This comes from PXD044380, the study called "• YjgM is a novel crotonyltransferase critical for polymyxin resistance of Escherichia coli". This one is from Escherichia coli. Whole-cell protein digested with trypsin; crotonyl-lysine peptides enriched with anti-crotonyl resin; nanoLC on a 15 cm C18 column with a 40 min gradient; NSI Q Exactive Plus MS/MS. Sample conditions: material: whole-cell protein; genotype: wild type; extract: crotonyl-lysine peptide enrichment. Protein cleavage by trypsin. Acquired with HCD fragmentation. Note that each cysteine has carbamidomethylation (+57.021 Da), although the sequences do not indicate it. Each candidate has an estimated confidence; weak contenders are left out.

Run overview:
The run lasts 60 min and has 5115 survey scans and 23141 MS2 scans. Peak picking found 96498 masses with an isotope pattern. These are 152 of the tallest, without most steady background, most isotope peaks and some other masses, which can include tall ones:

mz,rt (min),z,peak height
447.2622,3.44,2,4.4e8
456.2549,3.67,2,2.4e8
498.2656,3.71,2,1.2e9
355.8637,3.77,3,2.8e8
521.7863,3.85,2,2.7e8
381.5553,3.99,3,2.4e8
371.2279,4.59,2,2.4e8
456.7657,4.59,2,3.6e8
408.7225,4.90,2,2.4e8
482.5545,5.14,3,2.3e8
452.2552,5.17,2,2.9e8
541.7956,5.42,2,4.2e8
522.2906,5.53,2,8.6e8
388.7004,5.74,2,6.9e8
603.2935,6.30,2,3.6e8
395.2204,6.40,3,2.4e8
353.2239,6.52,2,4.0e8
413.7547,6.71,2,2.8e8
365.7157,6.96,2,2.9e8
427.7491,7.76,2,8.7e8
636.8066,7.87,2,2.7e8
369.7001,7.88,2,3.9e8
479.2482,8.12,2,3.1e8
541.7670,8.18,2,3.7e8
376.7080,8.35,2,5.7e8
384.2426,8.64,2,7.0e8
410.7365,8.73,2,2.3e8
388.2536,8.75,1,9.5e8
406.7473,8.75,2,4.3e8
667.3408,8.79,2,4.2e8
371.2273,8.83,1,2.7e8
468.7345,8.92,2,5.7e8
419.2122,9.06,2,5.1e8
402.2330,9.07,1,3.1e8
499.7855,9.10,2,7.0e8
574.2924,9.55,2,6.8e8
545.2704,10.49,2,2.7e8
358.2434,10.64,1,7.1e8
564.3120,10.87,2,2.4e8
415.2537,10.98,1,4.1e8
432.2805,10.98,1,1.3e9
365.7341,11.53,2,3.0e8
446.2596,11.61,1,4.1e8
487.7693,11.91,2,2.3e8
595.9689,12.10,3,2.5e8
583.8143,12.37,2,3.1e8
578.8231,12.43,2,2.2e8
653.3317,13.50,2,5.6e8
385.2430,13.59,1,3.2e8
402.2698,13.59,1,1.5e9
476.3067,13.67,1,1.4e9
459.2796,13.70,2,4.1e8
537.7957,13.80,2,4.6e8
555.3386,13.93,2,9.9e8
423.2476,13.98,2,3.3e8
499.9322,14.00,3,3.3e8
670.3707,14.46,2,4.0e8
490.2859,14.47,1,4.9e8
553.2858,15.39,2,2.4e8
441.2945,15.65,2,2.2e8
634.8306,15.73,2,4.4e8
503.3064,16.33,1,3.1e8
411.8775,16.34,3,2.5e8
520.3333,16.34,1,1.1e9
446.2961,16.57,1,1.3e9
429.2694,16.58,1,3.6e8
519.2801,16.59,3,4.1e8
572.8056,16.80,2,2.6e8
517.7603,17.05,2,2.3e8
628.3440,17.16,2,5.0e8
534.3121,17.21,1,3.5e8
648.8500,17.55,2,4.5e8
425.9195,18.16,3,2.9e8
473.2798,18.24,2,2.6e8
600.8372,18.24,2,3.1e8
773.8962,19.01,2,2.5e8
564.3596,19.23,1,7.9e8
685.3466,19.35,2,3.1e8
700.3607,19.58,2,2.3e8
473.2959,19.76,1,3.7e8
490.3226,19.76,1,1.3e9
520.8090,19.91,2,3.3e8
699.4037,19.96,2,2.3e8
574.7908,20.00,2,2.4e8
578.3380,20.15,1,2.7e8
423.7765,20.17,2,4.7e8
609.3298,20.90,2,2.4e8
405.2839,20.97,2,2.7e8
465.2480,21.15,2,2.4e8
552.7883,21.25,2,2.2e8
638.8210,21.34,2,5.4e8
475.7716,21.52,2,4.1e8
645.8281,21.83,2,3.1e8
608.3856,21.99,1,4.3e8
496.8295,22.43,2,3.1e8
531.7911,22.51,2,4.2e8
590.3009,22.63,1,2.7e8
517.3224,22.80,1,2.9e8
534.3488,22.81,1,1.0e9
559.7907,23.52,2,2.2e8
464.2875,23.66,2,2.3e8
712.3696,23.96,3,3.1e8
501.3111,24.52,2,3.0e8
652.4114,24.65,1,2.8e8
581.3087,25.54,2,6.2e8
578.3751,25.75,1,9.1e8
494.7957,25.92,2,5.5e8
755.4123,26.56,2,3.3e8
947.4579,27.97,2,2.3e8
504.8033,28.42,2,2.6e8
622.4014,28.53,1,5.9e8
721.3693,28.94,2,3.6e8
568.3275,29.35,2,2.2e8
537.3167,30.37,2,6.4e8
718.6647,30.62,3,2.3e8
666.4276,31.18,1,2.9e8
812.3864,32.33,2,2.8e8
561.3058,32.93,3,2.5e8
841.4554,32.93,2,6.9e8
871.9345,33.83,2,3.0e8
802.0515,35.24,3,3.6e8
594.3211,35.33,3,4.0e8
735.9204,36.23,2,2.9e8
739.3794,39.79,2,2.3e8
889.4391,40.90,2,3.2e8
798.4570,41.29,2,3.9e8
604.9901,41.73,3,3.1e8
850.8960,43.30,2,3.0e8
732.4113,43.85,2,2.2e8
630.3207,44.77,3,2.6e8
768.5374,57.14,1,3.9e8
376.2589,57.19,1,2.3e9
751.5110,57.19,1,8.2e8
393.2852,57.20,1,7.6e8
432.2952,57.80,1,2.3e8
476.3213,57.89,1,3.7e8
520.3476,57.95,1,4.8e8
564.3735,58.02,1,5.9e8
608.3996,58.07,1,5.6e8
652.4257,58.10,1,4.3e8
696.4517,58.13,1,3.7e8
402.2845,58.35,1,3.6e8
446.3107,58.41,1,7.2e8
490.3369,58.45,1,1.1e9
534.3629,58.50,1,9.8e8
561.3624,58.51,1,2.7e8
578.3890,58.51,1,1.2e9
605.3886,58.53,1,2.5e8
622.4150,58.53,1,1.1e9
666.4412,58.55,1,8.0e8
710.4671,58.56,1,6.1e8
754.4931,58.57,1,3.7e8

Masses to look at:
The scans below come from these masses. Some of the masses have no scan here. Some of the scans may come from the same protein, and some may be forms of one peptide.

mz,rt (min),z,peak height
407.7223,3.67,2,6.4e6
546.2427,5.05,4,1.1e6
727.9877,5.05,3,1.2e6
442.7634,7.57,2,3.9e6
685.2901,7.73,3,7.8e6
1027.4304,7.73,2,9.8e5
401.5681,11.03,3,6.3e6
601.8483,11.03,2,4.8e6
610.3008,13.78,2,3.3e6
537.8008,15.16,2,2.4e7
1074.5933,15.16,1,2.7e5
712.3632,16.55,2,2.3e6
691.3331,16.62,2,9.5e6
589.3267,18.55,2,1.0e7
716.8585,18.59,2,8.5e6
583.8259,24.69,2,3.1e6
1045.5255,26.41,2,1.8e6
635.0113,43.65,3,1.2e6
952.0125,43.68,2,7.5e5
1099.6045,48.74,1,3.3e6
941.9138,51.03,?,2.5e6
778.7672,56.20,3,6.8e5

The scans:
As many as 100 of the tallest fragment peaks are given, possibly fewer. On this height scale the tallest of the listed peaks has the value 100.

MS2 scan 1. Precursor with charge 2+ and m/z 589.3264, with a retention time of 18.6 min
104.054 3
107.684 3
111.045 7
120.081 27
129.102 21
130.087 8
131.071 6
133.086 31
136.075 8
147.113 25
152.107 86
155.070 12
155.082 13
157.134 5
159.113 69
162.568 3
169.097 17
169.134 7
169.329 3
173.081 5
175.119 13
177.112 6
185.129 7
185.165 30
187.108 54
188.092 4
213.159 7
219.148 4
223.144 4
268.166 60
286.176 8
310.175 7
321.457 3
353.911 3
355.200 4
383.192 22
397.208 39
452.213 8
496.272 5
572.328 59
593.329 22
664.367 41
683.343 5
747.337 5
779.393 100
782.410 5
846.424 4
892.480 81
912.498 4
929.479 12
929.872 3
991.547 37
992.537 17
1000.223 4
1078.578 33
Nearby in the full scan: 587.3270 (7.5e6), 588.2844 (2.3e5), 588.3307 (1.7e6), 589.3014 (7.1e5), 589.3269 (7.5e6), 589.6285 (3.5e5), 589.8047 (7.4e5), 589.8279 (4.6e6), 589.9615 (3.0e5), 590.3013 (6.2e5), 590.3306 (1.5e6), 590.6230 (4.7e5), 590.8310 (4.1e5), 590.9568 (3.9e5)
Proposed sequence: VSVIDAK[Crotonyl]SYK
Match confidence: very high
Alternatives: n/a
Protein: Uncharacterized protein YncE (yncE, P76116)
Assignments:
mz,ion
147.113,y1 +K
310.175,y2 +Y
397.208,y3 +S
593.329,y4 +K[Crotonyl]
664.367,y5 +A
779.393,y6 +D
892.480,y7 +I
991.547,y8 +V
496.272,y8^2
1078.578,y9 +S
187.108,b2 +VS
286.176,b3 +V
129.102,y1-18
130.087,y1-17
169.097,b2-18
268.166,b3-18
159.113,a2
185.165,internal-VI-28
213.159,internal-VI
355.200,internal-AK[Crotonyl]S
383.192,internal-DAK[Crotonyl]
136.075,imm(Y)

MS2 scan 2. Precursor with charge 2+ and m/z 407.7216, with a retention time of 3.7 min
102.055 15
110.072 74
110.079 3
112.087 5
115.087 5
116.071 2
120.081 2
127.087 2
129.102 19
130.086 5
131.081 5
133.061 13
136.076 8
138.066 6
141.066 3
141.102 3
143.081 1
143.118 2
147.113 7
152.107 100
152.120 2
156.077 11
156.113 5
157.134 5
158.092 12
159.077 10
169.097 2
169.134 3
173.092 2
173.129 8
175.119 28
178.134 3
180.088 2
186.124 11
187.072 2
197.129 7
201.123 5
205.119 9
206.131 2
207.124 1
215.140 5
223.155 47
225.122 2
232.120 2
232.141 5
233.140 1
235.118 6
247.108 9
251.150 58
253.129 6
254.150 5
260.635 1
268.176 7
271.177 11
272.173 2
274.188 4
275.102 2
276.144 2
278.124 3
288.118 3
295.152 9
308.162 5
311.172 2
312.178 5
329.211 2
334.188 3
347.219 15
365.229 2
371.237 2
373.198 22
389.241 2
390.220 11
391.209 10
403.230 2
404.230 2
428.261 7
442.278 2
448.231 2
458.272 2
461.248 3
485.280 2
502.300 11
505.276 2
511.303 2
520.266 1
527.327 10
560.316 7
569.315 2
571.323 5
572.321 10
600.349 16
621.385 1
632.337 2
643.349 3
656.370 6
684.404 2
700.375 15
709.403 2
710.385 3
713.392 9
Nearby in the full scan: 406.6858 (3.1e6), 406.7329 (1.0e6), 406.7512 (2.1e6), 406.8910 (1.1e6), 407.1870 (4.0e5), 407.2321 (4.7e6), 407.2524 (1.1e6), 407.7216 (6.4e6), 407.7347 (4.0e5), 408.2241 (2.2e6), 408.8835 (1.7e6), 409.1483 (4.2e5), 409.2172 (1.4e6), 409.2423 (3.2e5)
Proposed sequence: TGEVK[Crotonyl]GR
Match confidence: high
Alternatives: n/a
Protein: Uncharacterized protein YncE (yncE, P76116)
Assignments:
mz,ion
175.119,y1 +R
232.141,y2 +G
428.261,y3 +K[Crotonyl]
527.327,y4 +V
656.370,y5 +E
713.392,y6 +G
159.077,b2 +TG
288.118,b3 +E
158.092,y1-17
141.066,b2-18
131.081,a2
102.055,imm(E)
112.087,imm(R-17)

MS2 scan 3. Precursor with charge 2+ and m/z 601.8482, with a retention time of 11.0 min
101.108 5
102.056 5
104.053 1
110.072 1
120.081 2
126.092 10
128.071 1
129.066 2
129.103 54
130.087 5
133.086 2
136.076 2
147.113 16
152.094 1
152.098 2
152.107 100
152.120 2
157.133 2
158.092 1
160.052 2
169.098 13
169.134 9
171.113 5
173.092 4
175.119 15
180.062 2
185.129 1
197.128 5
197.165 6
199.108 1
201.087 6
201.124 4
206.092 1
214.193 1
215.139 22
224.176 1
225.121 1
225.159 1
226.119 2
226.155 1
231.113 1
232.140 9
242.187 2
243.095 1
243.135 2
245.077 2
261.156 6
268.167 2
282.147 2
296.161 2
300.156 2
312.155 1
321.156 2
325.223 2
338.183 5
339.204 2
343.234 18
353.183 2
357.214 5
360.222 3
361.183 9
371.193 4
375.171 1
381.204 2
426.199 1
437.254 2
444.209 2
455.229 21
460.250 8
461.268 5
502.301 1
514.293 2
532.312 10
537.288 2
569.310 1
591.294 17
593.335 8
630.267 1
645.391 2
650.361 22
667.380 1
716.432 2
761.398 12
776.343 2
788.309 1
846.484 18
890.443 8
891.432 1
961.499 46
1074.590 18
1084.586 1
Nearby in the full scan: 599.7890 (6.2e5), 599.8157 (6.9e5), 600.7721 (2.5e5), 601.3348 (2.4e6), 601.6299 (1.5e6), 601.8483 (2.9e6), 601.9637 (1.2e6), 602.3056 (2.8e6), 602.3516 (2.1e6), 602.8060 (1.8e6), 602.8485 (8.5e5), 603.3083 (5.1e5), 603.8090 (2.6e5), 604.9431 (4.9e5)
Proposed sequence: KLDK[Crotonyl]GGVVYR
Match confidence: very high
Alternatives: n/a
Protein: Uncharacterized protein YncE (yncE, P76116)
Assignments:
mz,ion
175.119,y1 +R
338.183,y2 +Y
437.254,y3 +V
593.335,y5 +GV
650.361,y6 +G
846.484,y7 +K[Crotonyl]
961.499,y8 +D
1074.590,y9 +L
242.187,b2 +KL
357.214,b3 +D
667.380,b6 +K[Crotonyl]GG
158.092,y1-17
321.156,y2-17
224.176,b2-18
225.159,b2-17
339.204,b3-18
101.108,a1
214.193,a2
426.199,internal-DK[Crotonyl]GG
136.076,imm(Y)

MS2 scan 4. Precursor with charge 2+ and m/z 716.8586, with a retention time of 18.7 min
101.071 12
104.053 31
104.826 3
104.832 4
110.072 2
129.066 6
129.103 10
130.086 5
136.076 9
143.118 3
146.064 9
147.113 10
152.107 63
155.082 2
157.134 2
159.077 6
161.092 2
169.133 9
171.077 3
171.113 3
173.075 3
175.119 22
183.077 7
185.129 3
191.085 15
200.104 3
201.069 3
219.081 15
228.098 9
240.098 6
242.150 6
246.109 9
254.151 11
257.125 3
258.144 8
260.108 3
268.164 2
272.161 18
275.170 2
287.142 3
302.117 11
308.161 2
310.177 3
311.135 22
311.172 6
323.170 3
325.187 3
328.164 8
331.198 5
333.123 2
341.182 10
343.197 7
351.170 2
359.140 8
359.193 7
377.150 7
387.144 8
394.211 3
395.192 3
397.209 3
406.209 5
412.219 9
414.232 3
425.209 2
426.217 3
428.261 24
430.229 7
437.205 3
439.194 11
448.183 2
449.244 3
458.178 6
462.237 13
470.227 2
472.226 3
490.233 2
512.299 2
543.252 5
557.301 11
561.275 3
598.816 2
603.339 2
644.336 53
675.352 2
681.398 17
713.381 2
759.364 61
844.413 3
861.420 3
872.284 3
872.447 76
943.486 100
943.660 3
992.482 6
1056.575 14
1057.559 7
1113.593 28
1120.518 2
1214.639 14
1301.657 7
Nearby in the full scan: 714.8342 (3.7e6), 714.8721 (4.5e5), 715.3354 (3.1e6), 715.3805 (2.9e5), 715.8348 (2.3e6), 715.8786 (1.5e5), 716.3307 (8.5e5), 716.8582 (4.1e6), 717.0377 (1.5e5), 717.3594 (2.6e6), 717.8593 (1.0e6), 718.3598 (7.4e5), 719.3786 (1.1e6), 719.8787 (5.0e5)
Proposed sequence: MSTGLALDSEGK[Crotonyl]R
Match confidence: very high
Alternatives: n/a
Protein: Uncharacterized protein YncE (yncE, P76116)
Assignments:
mz,ion
175.119,y1 +R
428.261,y3 +GK[Crotonyl]
557.301,y4 +E
644.336,y5 +S
759.364,y6 +D
872.447,y7 +L
943.486,y8 +A
1056.575,y9 +L
1113.593,y10 +G
1214.639,y11 +T
1301.657,y12 +S
219.081,b2 +MS
377.150,b4 +TG
490.233,b5 +L
561.275,b6 +A
598.816,y11-18^2
201.069,b2-18
302.117,b3-18
359.140,b4-18
472.226,b5-18
191.085,a2
462.237,a5
143.118,internal-GL-28
157.134,internal-LA-28
159.077,internal-TG
171.113,internal-GL
185.129,internal-LA
228.098,internal-STG-18
242.150,internal-GLA
246.109,internal-STG
254.151,internal-GK[Crotonyl]
272.161,internal-TGL
343.197,internal-TGLA
359.193,internal-STGL
470.227,internal-SEGK[Crotonyl]
104.053,imm(M)

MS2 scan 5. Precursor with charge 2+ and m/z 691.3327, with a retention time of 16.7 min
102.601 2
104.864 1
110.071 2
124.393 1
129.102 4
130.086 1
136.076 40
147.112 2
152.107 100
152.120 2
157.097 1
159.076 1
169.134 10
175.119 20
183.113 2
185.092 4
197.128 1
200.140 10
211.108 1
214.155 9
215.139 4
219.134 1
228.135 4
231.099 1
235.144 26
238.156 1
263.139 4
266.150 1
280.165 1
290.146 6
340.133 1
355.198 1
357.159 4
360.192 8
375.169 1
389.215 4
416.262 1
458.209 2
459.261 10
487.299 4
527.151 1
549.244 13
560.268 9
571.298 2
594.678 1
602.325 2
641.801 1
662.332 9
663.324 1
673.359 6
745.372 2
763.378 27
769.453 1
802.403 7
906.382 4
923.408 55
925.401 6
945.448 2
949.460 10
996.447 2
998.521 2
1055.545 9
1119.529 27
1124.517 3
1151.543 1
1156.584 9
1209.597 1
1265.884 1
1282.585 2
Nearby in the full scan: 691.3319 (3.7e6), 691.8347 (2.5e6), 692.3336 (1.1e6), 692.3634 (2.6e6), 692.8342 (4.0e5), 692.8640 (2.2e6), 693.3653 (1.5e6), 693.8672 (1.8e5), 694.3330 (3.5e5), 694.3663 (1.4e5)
Proposed sequence: VYK[Crotonyl]CTLCVDR
Match confidence: very high
Alternatives: n/a
Protein: Formate dehydrogenase-O iron-sulfur subunit (fdoH, P0AAJ5) (or a close relative)
Assignments:
mz,ion
175.119,y1 +R
290.146,y2 +D
389.215,y3 +V
549.244,y4 +C
662.332,y5 +L
763.378,y6 +T
923.408,y7 +C
1119.529,y8 +K[Crotonyl]
560.268,y8^2
1282.585,y9 +Y
641.801,y9^2
263.139,b2 +VY
459.261,b3 +K[Crotonyl]
745.372,y6-18
906.382,y7-17
235.144,a2
197.128,internal-TL-18
215.139,internal-TL
357.159,internal-K[Crotonyl]C
360.192,internal-YK[Crotonyl]
375.169,internal-CTL
458.209,internal-K[Crotonyl]CT
136.076,imm(Y)

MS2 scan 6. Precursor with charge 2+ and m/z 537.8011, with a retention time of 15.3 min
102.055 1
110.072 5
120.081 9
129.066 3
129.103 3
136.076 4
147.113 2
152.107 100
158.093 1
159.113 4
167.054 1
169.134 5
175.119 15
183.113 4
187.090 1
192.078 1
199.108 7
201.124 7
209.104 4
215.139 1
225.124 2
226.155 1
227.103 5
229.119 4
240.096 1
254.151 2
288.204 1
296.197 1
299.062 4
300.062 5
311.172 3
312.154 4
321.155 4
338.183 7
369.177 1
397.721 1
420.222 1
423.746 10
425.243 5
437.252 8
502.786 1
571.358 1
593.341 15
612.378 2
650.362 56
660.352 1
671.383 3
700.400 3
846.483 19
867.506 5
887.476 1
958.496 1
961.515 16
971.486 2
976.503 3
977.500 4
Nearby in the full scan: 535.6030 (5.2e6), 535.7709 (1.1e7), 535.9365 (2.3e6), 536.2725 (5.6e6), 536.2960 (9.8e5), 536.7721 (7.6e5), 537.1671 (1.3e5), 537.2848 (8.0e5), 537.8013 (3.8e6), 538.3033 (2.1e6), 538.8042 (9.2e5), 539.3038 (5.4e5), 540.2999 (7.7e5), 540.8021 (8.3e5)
Compared with scan 3, this peptide measures about 128.09 Da lighter. The peaks in common include that scan's y1, y2, y3, y5, y6, y7 and y8. Moved by the same mass: scan 3's b3 to 229.119 (b2 here).
Proposed sequence: LDK[Crotonyl]GGVVYR
Match confidence: very high
Alternatives: n/a
Protein: Uncharacterized protein YncE (yncE, P76116)
Assignments:
mz,ion
175.119,y1 +R
338.183,y2 +Y
437.252,y3 +V
593.341,y5 +GV
650.362,y6 +G
846.483,y7 +K[Crotonyl]
423.746,y7^2
961.515,y8 +D
229.119,b2 +LD
425.243,b3 +K[Crotonyl]
158.093,y1-17
321.155,y2-17
420.222,y3-17
201.124,a2
226.155,internal-K[Crotonyl]G-28
254.151,internal-K[Crotonyl]G
311.172,internal-K[Crotonyl]GG
312.154,internal-DK[Crotonyl]
369.177,internal-DK[Crotonyl]G
136.076,imm(Y)

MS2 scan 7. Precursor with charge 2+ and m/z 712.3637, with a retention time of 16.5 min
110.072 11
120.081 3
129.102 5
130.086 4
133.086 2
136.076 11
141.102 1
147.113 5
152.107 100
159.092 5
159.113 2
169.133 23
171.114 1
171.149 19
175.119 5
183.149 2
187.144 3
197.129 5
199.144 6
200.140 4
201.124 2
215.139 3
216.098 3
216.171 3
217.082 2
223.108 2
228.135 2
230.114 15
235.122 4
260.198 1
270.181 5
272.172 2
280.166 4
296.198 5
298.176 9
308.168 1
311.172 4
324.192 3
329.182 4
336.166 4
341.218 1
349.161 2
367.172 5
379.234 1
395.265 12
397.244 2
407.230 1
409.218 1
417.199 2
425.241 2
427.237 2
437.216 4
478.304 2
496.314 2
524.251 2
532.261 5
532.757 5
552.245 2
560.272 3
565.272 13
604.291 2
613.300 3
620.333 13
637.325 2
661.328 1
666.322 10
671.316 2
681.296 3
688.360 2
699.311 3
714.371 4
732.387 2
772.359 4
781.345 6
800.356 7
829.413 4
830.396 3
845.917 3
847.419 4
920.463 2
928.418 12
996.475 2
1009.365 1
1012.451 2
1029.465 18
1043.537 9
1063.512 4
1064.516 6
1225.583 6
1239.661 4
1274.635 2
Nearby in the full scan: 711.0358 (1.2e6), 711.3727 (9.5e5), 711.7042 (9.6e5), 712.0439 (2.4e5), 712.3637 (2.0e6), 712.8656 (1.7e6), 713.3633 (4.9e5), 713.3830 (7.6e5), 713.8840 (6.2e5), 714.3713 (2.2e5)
Proposed sequence: VVK[Crotonyl]TFDTPTHPN
Match confidence: high
Alternatives: n/a
Protein: Uncharacterized protein YncE (yncE, P76116)
Assignments:
mz,ion
230.114,y2 +PN
367.172,y3 +H
565.272,y5 +PT
666.322,y6 +T
781.345,y7 +D
928.418,y8 +F
1029.465,y9 +T
1225.583,y10 +K[Crotonyl]
613.300,y10^2
199.144,b2 +VV
395.265,b3 +K[Crotonyl]
496.314,b4 +T
349.161,y3-18
604.291,y10-18^2
478.304,b4-18
1274.635,b11-17
171.149,a2
336.166,internal-PTH
379.234,internal-VK[Crotonyl]T-18
397.244,internal-VK[Crotonyl]T
437.216,internal-TPTH
560.272,internal-K[Crotonyl]TFD
110.072,imm(H)
120.081,imm(F)

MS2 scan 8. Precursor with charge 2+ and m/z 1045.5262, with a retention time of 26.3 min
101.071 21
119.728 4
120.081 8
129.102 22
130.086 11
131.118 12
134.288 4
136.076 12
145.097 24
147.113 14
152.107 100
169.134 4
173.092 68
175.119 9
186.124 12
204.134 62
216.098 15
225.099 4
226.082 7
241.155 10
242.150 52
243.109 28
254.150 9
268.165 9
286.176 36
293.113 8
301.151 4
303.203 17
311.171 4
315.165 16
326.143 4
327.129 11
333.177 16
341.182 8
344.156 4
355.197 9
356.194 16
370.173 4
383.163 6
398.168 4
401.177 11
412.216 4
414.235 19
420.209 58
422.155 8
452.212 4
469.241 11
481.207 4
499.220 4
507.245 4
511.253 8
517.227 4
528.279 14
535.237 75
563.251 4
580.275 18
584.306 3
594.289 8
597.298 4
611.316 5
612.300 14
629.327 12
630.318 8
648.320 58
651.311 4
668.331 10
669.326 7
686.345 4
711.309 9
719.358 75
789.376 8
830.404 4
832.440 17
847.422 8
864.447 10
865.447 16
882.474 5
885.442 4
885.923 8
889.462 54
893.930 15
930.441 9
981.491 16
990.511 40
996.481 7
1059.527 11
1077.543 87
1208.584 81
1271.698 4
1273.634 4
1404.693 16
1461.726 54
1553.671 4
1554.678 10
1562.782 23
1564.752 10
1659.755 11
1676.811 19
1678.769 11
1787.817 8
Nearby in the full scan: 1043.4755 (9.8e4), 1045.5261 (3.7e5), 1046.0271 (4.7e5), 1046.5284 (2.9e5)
Proposed sequence: TAIQNTGK[Crotonyl]MSTGLALDSEGK
Match confidence: very high
Alternatives: n/a
Protein: Uncharacterized protein YncE (yncE, P76116)
Assignments:
mz,ion
147.113,y1 +K
204.134,y2 +G
333.177,y3 +E
420.209,y4 +S
535.237,y5 +D
648.320,y6 +L
719.358,y7 +A
832.440,y8 +L
889.462,y9 +G
990.511,y10 +T
1077.543,y11 +S
1208.584,y12 +M
1404.693,y13 +K[Crotonyl]
1461.726,y14 +G
1562.782,y15 +T
1676.811,y16 +N
173.092,b2 +TA
286.176,b3 +I
414.235,b4 +Q
528.279,b5 +N
629.327,b6 +T
686.345,b7 +G
882.474,b8 +K[Crotonyl]
129.102,y1-18
130.086,y1-17
186.124,y2-18
315.165,y3-18
517.227,y5-18
1059.527,y11-18
830.404,y16-17^2
893.930,y17-18^2
268.165,b3-18
511.253,b5-17
611.316,b6-18
612.300,b6-17
668.331,b7-18
669.326,b7-17
865.447,b8-17
996.481,b9-17
145.097,a2
216.098,internal-NT
242.150,internal-IQ
243.109,internal-QN
254.150,internal-GK[Crotonyl]
344.156,internal-QNT
355.197,internal-TGK[Crotonyl]
356.194,internal-IQN
401.177,internal-QNTG
469.241,internal-NTGK[Crotonyl]
101.071,imm(Q)

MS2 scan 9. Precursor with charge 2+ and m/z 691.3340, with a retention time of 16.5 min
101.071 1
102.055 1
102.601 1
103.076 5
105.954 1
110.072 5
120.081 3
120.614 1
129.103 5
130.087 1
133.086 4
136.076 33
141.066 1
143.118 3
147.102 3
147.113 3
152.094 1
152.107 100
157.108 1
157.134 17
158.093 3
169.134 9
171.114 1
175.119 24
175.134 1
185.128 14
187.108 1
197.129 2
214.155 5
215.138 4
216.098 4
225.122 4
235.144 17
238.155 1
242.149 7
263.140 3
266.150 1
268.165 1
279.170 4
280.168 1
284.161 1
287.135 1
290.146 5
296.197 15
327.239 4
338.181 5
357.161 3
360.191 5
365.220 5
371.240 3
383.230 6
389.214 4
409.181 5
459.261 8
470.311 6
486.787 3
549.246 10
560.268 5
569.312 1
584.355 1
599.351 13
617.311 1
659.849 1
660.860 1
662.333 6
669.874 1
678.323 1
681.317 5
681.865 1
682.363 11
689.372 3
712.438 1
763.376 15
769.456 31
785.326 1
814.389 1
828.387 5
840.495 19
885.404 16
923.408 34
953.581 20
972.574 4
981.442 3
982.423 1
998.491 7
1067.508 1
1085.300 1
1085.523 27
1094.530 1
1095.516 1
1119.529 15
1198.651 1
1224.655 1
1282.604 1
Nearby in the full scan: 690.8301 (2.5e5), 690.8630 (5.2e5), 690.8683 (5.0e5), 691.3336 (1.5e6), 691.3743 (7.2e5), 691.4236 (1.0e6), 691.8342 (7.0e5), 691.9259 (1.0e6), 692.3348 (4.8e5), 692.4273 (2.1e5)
The same precursor as scan 5 and at about the same time. The peaks in common include scan 5's y3, y4, y5, y6, y7, y8, y8^2 and y9.
Proposed sequence: VYK[Crotonyl]CTLCVDR
Match confidence: very high
Alternatives: n/a
Protein: Formate dehydrogenase-O iron-sulfur subunit (fdoH, P0AAJ5) (or a close relative)
Assignments:
mz,ion
175.119,y1 +R
290.146,y2 +D
389.214,y3 +V
549.246,y4 +C
662.333,y5 +L
763.376,y6 +T
923.408,y7 +C
1119.529,y8 +K[Crotonyl]
560.268,y8^2
1282.604,y9 +Y
263.140,b2 +VY
459.261,b3 +K[Crotonyl]
157.108,y1-18
158.093,y1-17
235.144,a2
136.076,imm(Y)

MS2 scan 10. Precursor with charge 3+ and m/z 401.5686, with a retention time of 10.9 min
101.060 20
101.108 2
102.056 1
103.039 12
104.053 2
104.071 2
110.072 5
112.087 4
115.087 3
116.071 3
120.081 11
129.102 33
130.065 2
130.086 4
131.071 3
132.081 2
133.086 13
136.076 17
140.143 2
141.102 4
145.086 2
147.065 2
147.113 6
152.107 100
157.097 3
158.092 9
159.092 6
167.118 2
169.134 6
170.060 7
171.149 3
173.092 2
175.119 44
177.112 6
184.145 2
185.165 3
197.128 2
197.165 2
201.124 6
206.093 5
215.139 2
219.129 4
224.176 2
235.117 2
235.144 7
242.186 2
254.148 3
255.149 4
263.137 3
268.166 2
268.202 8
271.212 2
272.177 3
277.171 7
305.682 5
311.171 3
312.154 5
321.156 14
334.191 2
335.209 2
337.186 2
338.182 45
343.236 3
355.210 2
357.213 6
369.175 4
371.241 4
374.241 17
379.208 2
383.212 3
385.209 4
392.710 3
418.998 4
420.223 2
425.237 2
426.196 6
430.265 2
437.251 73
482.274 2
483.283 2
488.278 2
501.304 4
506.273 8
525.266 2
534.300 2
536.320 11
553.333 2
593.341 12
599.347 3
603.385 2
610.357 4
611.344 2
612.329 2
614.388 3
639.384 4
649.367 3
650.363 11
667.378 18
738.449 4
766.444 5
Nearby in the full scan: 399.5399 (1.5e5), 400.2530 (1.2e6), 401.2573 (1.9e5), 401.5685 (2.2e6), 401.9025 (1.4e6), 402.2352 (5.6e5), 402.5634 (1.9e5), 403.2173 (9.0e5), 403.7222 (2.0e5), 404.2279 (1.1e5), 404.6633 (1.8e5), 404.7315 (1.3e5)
The same neutral mass as scan 3, at another charge and at about the same time. The peaks in common include scan 3's b2, b3, b6, y1, y2, y3, y5 and y6.
Proposed sequence: KLDK[Crotonyl]GGVVYR
Match confidence: very high
Alternatives: n/a
Protein: Uncharacterized protein YncE (yncE, P76116)
Assignments:
mz,ion
175.119,y1 +R
338.182,y2 +Y
437.251,y3 +V
219.129,y3^2
536.320,y4 +V
593.341,y5 +G
650.363,y6 +G
242.186,b2 +KL
357.213,b3 +D
553.333,b4 +K[Crotonyl]
277.171,b4^2
610.357,b5 +G
305.682,b5^2
667.378,b6 +G
334.191,b6^2
766.444,b7 +V
158.092,y1-17
321.156,y2-17
420.223,y3-17
224.176,b2-18
268.166,b4-18^2
649.367,b6-18
101.108,a1
639.384,a6
738.449,a7
129.102,internal-GV-28
157.097,internal-GV
235.144,internal-VY-28
254.148,internal-K[Crotonyl]G
263.137,internal-VY
311.171,internal-K[Crotonyl]GG
312.154,internal-DK[Crotonyl]
369.175,internal-DK[Crotonyl]G
425.237,internal-LDK[Crotonyl]
426.196,internal-DK[Crotonyl]GG
112.087,imm(R-17)
136.076,imm(Y)

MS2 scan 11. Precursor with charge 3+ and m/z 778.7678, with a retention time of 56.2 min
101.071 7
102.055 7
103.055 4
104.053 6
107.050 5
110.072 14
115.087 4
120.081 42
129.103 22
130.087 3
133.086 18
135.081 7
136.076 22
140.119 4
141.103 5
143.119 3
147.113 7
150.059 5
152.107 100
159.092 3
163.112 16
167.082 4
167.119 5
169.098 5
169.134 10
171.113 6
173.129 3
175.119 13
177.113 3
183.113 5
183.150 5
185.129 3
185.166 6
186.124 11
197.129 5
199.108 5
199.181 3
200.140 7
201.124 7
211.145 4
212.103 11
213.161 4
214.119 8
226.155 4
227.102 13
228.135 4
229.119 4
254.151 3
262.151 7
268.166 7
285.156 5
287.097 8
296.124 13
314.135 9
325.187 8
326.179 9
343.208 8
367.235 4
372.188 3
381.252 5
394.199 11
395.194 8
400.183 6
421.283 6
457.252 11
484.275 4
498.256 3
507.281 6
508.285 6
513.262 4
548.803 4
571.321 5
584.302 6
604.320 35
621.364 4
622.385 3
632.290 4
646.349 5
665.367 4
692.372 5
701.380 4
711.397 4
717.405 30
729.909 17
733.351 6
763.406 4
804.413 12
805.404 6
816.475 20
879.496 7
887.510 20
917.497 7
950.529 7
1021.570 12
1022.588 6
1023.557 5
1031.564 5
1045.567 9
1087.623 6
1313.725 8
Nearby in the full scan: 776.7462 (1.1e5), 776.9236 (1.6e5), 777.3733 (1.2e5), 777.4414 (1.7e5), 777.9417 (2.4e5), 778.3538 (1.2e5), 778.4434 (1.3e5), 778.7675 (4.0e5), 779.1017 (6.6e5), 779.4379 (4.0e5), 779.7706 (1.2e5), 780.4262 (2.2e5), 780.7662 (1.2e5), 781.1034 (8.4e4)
Proposed sequence: N[Deamidated]GNILAK[Crotonyl]VAAPESLAVLFNPAR
Match confidence: very low
Alternatives: n/a
Protein: Uncharacterized protein YncE (yncE, P76116), if the peptide is right
Assignments:
mz,ion
175.119,y1 +R
343.208,y3 +PA
457.252,y4 +N
604.320,y5 +F
717.405,y6 +L
816.475,y7 +V
887.510,y8 +A
1087.623,y10 +SL
1313.725,y12 +PE
287.097,b3 +N[Deamidated]GN
400.183,b4 +I
513.262,b5 +L
584.302,b6 +A
879.496,b8 +K[Crotonyl]V
950.529,b9 +A
1021.570,b10 +A
326.179,y3-17
763.406,b7-17
372.188,a4
285.156,internal-GNI
296.124,internal-PES-18
314.135,internal-PES
367.235,internal-AK[Crotonyl]V
381.252,internal-LAK[Crotonyl]
498.256,internal-PESLA
102.055,imm(E)
120.081,imm(F)

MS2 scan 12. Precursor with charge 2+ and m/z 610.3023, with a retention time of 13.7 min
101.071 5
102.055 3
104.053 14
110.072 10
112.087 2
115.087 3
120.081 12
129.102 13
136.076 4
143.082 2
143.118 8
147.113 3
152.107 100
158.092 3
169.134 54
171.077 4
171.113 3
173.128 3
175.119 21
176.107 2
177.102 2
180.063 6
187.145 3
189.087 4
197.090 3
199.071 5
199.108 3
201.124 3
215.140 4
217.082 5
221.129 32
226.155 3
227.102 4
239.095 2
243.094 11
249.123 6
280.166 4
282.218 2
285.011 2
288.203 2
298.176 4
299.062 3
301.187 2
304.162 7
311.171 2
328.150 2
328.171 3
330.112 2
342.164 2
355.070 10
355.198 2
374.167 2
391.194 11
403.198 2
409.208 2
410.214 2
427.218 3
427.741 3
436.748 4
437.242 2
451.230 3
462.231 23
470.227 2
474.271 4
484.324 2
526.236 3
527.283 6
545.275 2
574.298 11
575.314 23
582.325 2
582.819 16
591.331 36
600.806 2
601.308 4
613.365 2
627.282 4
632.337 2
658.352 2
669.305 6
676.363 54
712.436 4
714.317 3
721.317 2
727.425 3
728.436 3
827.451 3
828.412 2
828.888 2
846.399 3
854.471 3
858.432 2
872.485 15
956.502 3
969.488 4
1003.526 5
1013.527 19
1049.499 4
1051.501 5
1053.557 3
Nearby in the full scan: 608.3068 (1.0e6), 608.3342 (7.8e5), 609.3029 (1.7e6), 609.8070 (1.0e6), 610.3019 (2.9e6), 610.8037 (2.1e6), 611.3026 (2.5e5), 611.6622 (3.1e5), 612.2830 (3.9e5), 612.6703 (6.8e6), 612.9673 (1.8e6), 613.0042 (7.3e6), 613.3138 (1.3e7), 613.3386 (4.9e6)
Proposed sequence: ESMK[Crotonyl]TLASER
Match confidence: very high
Alternatives: n/a
Protein: Formate dehydrogenase-O iron-sulfur subunit (fdoH, P0AAJ5)
Assignments:
mz,ion
175.119,y1 +R
304.162,y2 +E
391.194,y3 +S
462.231,y4 +A
575.314,y5 +L
676.363,y6 +T
872.485,y7 +K[Crotonyl]
436.748,y7^2
1003.526,y8 +M
217.082,b2 +ES
158.092,y1-17
374.167,y3-17
658.352,y6-18
854.471,y7-18
427.741,y7-18^2
199.071,b2-18
330.112,b3-18
526.236,b4-18
627.282,b5-18
102.055,a1
189.087,a2
104.053,imm(M)
112.087,imm(R-17)

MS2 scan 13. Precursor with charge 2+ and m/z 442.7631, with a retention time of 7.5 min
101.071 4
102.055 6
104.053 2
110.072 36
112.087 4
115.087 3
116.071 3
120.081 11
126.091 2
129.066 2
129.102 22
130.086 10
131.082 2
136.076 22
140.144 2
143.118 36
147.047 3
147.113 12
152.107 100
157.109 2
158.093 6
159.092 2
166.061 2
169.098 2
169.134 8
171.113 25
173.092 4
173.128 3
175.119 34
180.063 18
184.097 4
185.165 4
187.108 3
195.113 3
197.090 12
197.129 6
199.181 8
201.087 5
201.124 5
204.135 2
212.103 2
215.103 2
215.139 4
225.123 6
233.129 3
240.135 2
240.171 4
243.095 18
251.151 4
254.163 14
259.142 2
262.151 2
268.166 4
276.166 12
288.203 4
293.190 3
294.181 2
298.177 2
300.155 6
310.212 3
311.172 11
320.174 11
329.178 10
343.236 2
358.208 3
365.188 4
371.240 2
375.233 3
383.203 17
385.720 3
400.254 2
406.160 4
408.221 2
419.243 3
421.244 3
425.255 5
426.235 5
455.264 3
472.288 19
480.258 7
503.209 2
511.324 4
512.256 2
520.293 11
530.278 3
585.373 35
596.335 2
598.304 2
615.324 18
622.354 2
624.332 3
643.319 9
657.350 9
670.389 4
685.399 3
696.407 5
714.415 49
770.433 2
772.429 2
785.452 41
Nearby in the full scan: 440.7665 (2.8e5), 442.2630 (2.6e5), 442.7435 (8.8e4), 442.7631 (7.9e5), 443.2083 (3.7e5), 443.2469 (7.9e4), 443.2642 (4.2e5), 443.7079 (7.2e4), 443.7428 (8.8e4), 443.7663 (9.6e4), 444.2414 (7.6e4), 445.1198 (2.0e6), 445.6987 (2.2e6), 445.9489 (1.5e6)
Proposed sequence: VAELK[Crotonyl]TR
Match confidence: very high
Alternatives: n/a
Protein: Formate dehydrogenase-O iron-sulfur subunit (fdoH, P0AAJ5)
Assignments:
mz,ion
175.119,y1 +R
276.166,y2 +T
472.288,y3 +K[Crotonyl]
585.373,y4 +L
293.190,y4^2
714.415,y5 +E
785.452,y6 +A
171.113,b2 +VA
300.155,b3 +E
157.109,y1-18
158.093,y1-17
259.142,y2-17
455.264,y3-17
696.407,y5-18
143.118,a2
102.055,imm(E)
112.087,imm(R-17)

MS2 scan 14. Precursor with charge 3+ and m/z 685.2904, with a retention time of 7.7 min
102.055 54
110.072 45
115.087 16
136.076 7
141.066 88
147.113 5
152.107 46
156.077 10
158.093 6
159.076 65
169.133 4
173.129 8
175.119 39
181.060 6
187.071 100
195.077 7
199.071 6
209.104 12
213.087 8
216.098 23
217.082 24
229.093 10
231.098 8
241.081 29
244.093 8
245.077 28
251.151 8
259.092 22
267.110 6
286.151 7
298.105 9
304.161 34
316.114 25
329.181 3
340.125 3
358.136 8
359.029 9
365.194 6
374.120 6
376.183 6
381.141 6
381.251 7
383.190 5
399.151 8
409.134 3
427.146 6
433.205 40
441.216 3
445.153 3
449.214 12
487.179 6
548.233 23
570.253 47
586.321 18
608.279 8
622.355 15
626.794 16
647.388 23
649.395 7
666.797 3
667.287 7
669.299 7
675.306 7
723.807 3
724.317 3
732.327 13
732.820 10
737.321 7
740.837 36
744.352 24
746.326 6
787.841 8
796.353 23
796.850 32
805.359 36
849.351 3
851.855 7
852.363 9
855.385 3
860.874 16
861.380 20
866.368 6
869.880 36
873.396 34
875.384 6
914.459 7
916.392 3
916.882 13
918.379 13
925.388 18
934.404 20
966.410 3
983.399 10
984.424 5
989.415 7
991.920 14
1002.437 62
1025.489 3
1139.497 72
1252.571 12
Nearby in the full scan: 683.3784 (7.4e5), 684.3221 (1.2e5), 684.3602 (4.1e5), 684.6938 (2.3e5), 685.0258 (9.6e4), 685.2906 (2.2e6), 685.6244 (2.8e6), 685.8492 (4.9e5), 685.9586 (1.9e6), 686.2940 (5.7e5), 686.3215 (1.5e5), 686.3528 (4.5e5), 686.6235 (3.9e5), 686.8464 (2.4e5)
Proposed sequence: ADEEENNLHEEK[Crotonyl]DEER
Match confidence: very high
Alternatives: n/a
Protein: Formate dehydrogenase-O iron-sulfur subunit (fdoH, P0AAJ5)
Assignments:
mz,ion
175.119,y1 +R
304.161,y2 +E
433.205,y3 +E
548.233,y4 +D
744.352,y5 +K[Crotonyl]
873.396,y6 +E
1002.437,y7 +E
1139.497,y8 +H
570.253,y8^2
1252.571,y9 +L
626.794,y9^2
740.837,y11^2 +NN
805.359,y12^2 +E
869.880,y13^2 +E
934.404,y14^2 +E
991.920,y15^2 +D
187.071,b2 +AD
316.114,b3 +E
445.153,b4 +E
158.093,y1-17
286.151,y2-18
855.385,y6-18
984.424,y7-18
675.306,y10-17^2
732.327,y11-17^2
796.353,y12-18^2
796.850,y12-17^2
860.874,y13-18^2
925.388,y14-18^2
983.399,y15-17^2
298.105,b3-18
427.146,b4-18
159.076,a2
216.098,internal-EN-28
217.082,internal-DE-28
229.093,internal-NN
231.098,internal-EE-28
241.081,internal-EE-18
244.093,internal-EN
245.077,internal-DE
251.151,internal-LH
259.092,internal-EE
267.110,internal-HE
340.125,internal-ENN-18
358.136,internal-ENN
365.194,internal-NLH
374.120,internal-DEE
487.179,internal-EENN
102.055,imm(E)
110.072,imm(H)
861.380,y13-18^2+i

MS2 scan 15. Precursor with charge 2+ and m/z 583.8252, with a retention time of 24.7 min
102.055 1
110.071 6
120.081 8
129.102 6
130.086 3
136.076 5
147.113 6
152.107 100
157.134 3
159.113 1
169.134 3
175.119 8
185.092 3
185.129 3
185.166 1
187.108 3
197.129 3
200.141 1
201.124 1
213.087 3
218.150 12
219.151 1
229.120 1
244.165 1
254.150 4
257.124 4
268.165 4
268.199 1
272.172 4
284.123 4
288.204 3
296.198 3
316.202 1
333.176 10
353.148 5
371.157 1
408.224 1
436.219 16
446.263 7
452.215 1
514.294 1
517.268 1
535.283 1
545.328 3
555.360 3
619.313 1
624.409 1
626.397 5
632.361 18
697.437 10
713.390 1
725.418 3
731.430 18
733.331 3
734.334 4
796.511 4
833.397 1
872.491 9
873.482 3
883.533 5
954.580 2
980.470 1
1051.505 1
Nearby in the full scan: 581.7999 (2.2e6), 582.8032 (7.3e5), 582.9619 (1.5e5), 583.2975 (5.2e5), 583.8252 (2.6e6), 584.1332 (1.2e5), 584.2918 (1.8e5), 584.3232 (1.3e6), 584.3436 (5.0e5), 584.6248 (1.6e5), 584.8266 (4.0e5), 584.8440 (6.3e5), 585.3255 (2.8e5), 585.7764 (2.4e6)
Proposed sequence: [Gln->pyro-Glu]-QAGK[Crotonyl]VSVIDAK
Match confidence: very high
Alternatives: n/a
Protein: Uncharacterized protein YncE (yncE, P76116)
Assignments:
mz,ion
147.113,y1 +K
218.150,y2 +A
333.176,y3 +D
446.263,y4 +I
545.328,y5 +V
632.361,y6 +S
731.430,y7 +V
436.219,b4
535.283,b5 +V
129.102,y1-18
130.086,y1-17
200.141,y2-18
201.124,y2-17
517.268,b5-18
408.224,a4

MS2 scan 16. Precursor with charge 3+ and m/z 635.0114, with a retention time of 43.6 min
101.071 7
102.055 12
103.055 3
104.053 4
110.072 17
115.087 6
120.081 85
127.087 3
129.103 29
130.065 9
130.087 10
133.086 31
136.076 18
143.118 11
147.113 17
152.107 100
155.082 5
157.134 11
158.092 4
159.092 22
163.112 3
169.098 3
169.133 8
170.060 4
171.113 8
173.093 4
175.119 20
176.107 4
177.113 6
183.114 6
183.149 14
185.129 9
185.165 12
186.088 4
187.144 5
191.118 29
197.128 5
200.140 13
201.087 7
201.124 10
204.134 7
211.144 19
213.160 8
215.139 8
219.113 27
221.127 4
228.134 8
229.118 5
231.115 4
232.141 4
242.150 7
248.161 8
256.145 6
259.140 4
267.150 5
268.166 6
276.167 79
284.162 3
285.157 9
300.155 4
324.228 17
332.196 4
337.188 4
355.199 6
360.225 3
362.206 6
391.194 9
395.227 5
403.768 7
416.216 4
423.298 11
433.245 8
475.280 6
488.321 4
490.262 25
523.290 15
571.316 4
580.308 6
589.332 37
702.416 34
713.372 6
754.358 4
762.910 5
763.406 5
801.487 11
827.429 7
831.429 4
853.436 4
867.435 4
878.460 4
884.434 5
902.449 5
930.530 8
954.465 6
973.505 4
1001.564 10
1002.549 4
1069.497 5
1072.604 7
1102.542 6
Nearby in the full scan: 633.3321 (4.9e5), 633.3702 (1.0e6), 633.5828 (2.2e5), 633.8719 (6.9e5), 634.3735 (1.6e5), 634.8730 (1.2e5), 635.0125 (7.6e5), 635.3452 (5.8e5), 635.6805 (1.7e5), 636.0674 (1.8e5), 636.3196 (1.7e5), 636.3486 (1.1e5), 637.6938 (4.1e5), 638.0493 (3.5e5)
Proposed sequence: AFITDSK[Crotonyl]AAEVLVVDTR
Match confidence: very high
Alternatives: n/a
Protein: Uncharacterized protein YncE (yncE, P76116)
Assignments:
mz,ion
175.119,y1 +R
276.167,y2 +T
391.194,y3 +D
490.262,y4 +V
589.332,y5 +V
702.416,y6 +L
801.487,y7 +V
930.530,y8 +E
1001.564,y9 +A
1072.604,y10 +A
219.113,b2 +AF
332.196,b3 +I
433.245,b4 +T
831.429,b7 +DSK[Crotonyl]
416.216,b7^2
973.505,b9 +AA
1102.542,b10 +E
158.092,y1-17
259.140,y2-17
571.316,y5-18
191.118,a2
300.155,internal-AEV
337.188,internal-SK[Crotonyl]A-18
355.199,internal-SK[Crotonyl]A
362.206,internal-FIT
102.055,imm(E)
120.081,imm(F)

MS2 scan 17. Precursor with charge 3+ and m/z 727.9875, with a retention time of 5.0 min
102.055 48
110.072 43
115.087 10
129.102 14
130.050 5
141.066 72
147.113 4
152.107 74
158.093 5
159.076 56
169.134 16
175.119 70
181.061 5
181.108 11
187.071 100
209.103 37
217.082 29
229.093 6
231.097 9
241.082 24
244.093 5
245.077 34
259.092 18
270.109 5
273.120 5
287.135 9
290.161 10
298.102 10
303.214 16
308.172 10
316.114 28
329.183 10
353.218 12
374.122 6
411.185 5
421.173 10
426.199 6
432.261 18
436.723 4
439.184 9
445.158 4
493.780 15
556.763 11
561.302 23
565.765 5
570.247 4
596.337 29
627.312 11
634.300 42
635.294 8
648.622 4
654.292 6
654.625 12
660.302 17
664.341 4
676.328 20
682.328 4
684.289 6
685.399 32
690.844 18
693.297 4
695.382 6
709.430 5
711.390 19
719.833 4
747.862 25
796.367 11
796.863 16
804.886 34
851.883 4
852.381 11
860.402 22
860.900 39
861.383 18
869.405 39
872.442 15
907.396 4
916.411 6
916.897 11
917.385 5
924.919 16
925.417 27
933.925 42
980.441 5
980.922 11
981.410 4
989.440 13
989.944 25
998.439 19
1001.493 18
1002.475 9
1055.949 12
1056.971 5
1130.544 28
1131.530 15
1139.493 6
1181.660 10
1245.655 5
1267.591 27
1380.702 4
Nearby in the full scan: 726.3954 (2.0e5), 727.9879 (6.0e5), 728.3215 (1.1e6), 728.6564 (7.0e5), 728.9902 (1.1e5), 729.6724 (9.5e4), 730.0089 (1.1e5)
Against scan 14, the neutral mass is about 128.09 Da heavier. Shared peaks include scan 14's b2, b3 and b4. Shifted by that mass: that scan's y1 to 303.214 (y2 here), y2 to 432.261 (y3 here), y3 to 561.302 (y4 here), y4 to 676.328 (y5 here), y5 to 872.442 (y6 here).
Proposed sequence: ADEEENNLHEEK[Crotonyl]DEERK
Match confidence: very high
Alternatives: n/a
Protein: Formate dehydrogenase-O iron-sulfur subunit (fdoH, P0AAJ5)
Assignments:
mz,ion
147.113,y1 +K
303.214,y2 +R
432.261,y3 +E
561.302,y4 +E
676.328,y5 +D
872.442,y6 +K[Crotonyl]
436.723,y6^2
1001.493,y7 +E
1130.544,y8 +E
565.765,y8^2
1267.591,y9 +H
634.300,y9^2
1380.702,y10 +L
690.844,y10^2
747.862,y11^2 +N
804.886,y12^2 +N
869.405,y13^2 +E
933.925,y14^2 +E
998.439,y15^2 +E
1055.949,y16^2 +D
187.071,b2 +AD
316.114,b3 +E
445.158,b4 +E
129.102,y1-18
556.763,y8-18^2
682.328,y10-17^2
796.367,y12-17^2
860.402,y13-18^2
860.900,y13-17^2
924.919,y14-18^2
925.417,y14-17^2
989.440,y15-18^2
989.944,y15-17^2
298.102,b3-18
159.076,a2
217.082,internal-DE-28
229.093,internal-NN
231.097,internal-EE-28
241.082,internal-EE-18
244.093,internal-EN
245.077,internal-DE
259.092,internal-EE
374.122,internal-DEE
102.055,imm(E)
110.072,imm(H)
796.863,y12-17^2+i

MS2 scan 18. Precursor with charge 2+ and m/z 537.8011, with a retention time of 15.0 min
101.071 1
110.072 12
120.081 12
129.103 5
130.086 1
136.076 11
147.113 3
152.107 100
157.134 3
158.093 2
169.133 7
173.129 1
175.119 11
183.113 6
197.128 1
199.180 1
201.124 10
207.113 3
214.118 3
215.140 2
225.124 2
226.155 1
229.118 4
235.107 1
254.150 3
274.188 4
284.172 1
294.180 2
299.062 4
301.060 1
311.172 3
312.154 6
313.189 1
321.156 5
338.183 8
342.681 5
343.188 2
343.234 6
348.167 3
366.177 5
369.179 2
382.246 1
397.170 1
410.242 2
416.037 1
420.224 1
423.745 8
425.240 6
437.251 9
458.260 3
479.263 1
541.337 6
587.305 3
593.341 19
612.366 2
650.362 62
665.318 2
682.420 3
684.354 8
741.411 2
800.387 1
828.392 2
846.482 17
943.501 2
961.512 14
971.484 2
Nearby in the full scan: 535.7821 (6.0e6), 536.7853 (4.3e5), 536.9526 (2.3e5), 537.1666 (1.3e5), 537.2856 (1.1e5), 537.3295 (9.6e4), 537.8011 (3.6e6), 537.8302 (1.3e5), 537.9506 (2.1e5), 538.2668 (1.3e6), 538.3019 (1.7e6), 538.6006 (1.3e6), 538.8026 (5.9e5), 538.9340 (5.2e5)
The same precursor as scan 6 and at about the same time. Shared peaks include that scan's y1, y2, y3, y5, y6, y7, y7^2 and y8.
Proposed sequence: LDK[Crotonyl]GGVVYR
Match confidence: very high
Alternatives: n/a
Protein: Uncharacterized protein YncE (yncE, P76116)
Assignments:
mz,ion
175.119,y1 +R
338.183,y2 +Y
437.251,y3 +V
593.341,y5 +GV
650.362,y6 +G
846.482,y7 +K[Crotonyl]
423.745,y7^2
961.512,y8 +D
229.118,b2 +LD
425.240,b3 +K[Crotonyl]
158.093,y1-17
321.156,y2-17
420.224,y3-17
943.501,y8-18
201.124,a2
214.118,internal-GGV
226.155,internal-K[Crotonyl]G-28
254.150,internal-K[Crotonyl]G
311.172,internal-K[Crotonyl]GG
312.154,internal-DK[Crotonyl]
313.189,internal-GGVV
369.179,internal-DK[Crotonyl]G
410.242,internal-K[Crotonyl]GGV
136.076,imm(Y)

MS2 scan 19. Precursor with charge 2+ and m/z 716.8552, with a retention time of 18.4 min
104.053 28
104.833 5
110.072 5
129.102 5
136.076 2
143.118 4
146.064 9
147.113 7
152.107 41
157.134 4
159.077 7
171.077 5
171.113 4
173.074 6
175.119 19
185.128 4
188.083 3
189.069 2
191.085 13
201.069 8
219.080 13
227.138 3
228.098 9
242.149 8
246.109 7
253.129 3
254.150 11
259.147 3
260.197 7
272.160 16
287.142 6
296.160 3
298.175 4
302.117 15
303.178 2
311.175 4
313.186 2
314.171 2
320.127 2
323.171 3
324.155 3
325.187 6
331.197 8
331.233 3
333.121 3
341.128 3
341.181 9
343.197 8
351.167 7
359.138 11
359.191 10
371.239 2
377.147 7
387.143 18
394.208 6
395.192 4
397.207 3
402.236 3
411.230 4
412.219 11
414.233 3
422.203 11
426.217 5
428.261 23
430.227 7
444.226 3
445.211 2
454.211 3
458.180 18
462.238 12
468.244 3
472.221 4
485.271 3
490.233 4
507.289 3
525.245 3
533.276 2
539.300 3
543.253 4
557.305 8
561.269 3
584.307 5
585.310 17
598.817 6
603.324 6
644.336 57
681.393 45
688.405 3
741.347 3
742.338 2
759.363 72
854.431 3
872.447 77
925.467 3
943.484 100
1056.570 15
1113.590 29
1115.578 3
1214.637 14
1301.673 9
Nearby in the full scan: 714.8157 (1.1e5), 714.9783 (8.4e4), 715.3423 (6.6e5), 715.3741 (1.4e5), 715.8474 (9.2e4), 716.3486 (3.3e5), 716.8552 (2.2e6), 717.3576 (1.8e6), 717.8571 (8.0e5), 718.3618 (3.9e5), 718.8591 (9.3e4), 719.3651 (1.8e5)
The same precursor as scan 4 and at about the same time. The peaks in common include that scan's y5, y6, y7, y8, y9, y10, y11 and y12.
Proposed sequence: MSTGLALDSEGK[Crotonyl]R
Match confidence: high
Alternatives: n/a
Protein: Uncharacterized protein YncE (yncE, P76116)
Assignments:
mz,ion
175.119,y1 +R
371.239,y2 +K[Crotonyl]
428.261,y3 +G
557.305,y4 +E
644.336,y5 +S
759.363,y6 +D
872.447,y7 +L
943.484,y8 +A
1056.570,y9 +L
1113.590,y10 +G
1214.637,y11 +T
1301.673,y12 +S
219.080,b2 +MS
320.127,b3 +T
377.147,b4 +G
490.233,b5 +L
561.269,b6 +A
411.230,y3-17
741.347,y6-18
742.338,y6-17
854.431,y7-18
925.467,y8-18
598.817,y11-18^2
201.069,b2-18
302.117,b3-18
359.138,b4-18
472.221,b5-18
191.085,a2
462.238,a5
533.276,a6
143.118,internal-GL-28
157.134,internal-LA-28
159.077,internal-TG
171.113,internal-GL
185.128,internal-LA
228.098,internal-STG-18
242.149,internal-GLA
246.109,internal-STG
254.150,internal-GK[Crotonyl]
272.160,internal-TGL
343.197,internal-TGLA
359.191,internal-STGL
104.053,imm(M)

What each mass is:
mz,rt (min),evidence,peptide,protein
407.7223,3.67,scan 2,TGEVK[Crotonyl]GR,yncE
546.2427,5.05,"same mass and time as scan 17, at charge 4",ADEEENNLHEEK[Crotonyl]DEERK,fdoH
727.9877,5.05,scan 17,ADEEENNLHEEK[Crotonyl]DEERK,fdoH
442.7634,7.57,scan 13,VAELK[Crotonyl]TR,fdoH
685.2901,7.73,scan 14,ADEEENNLHEEK[Crotonyl]DEER,fdoH
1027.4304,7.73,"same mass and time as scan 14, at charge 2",ADEEENNLHEEK[Crotonyl]DEER,fdoH
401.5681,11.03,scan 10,KLDK[Crotonyl]GGVVYR,yncE
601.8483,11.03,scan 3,KLDK[Crotonyl]GGVVYR,yncE
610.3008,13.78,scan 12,ESMK[Crotonyl]TLASER,fdoH
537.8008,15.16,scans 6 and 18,LDK[Crotonyl]GGVVYR,yncE
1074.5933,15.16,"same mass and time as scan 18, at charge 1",LDK[Crotonyl]GGVVYR,yncE
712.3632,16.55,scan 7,VVK[Crotonyl]TFDTPTHPN,yncE
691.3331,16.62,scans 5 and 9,VYK[Crotonyl]CTLCVDR,fdoH (or a close relative)
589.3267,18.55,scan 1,VSVIDAK[Crotonyl]SYK,yncE
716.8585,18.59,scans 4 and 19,MSTGLALDSEGK[Crotonyl]R,yncE
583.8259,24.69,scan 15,[Gln->pyro-Glu]-QAGK[Crotonyl]VSVIDAK,yncE
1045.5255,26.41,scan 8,TAIQNTGK[Crotonyl]MSTGLALDSEGK,yncE
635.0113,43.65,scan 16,AFITDSK[Crotonyl]AAEVLVVDTR,yncE
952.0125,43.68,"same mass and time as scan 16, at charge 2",AFITDSK[Crotonyl]AAEVLVVDTR,yncE
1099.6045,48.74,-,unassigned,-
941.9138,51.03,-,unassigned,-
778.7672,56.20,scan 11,N[Deamidated]GNILAK[Crotonyl]VAAPESLAVLFNPAR (only a guess),"yncE, if the peptide is right"

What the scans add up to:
- Scans 1, 2, 3, 4, 6, 7, 8, 10, 15, 16, 18 and 19: 9 peptides of Uncharacterized protein YncE (yncE, P76116). These scans cover residues 64-73, 120-126, 178-198, 245-261 and 292-317 of its 353 residues. Scan 11 may belong here too.
- Scans 5, 9, 12, 13, 14 and 17: 5 peptides of Formate dehydrogenase-O iron-sulfur subunit (fdoH, P0AAJ5). These scans cover residues 157-166, 190-206 and 284-300 of its 300 residues. 1 of the peptides could also come from a close relative.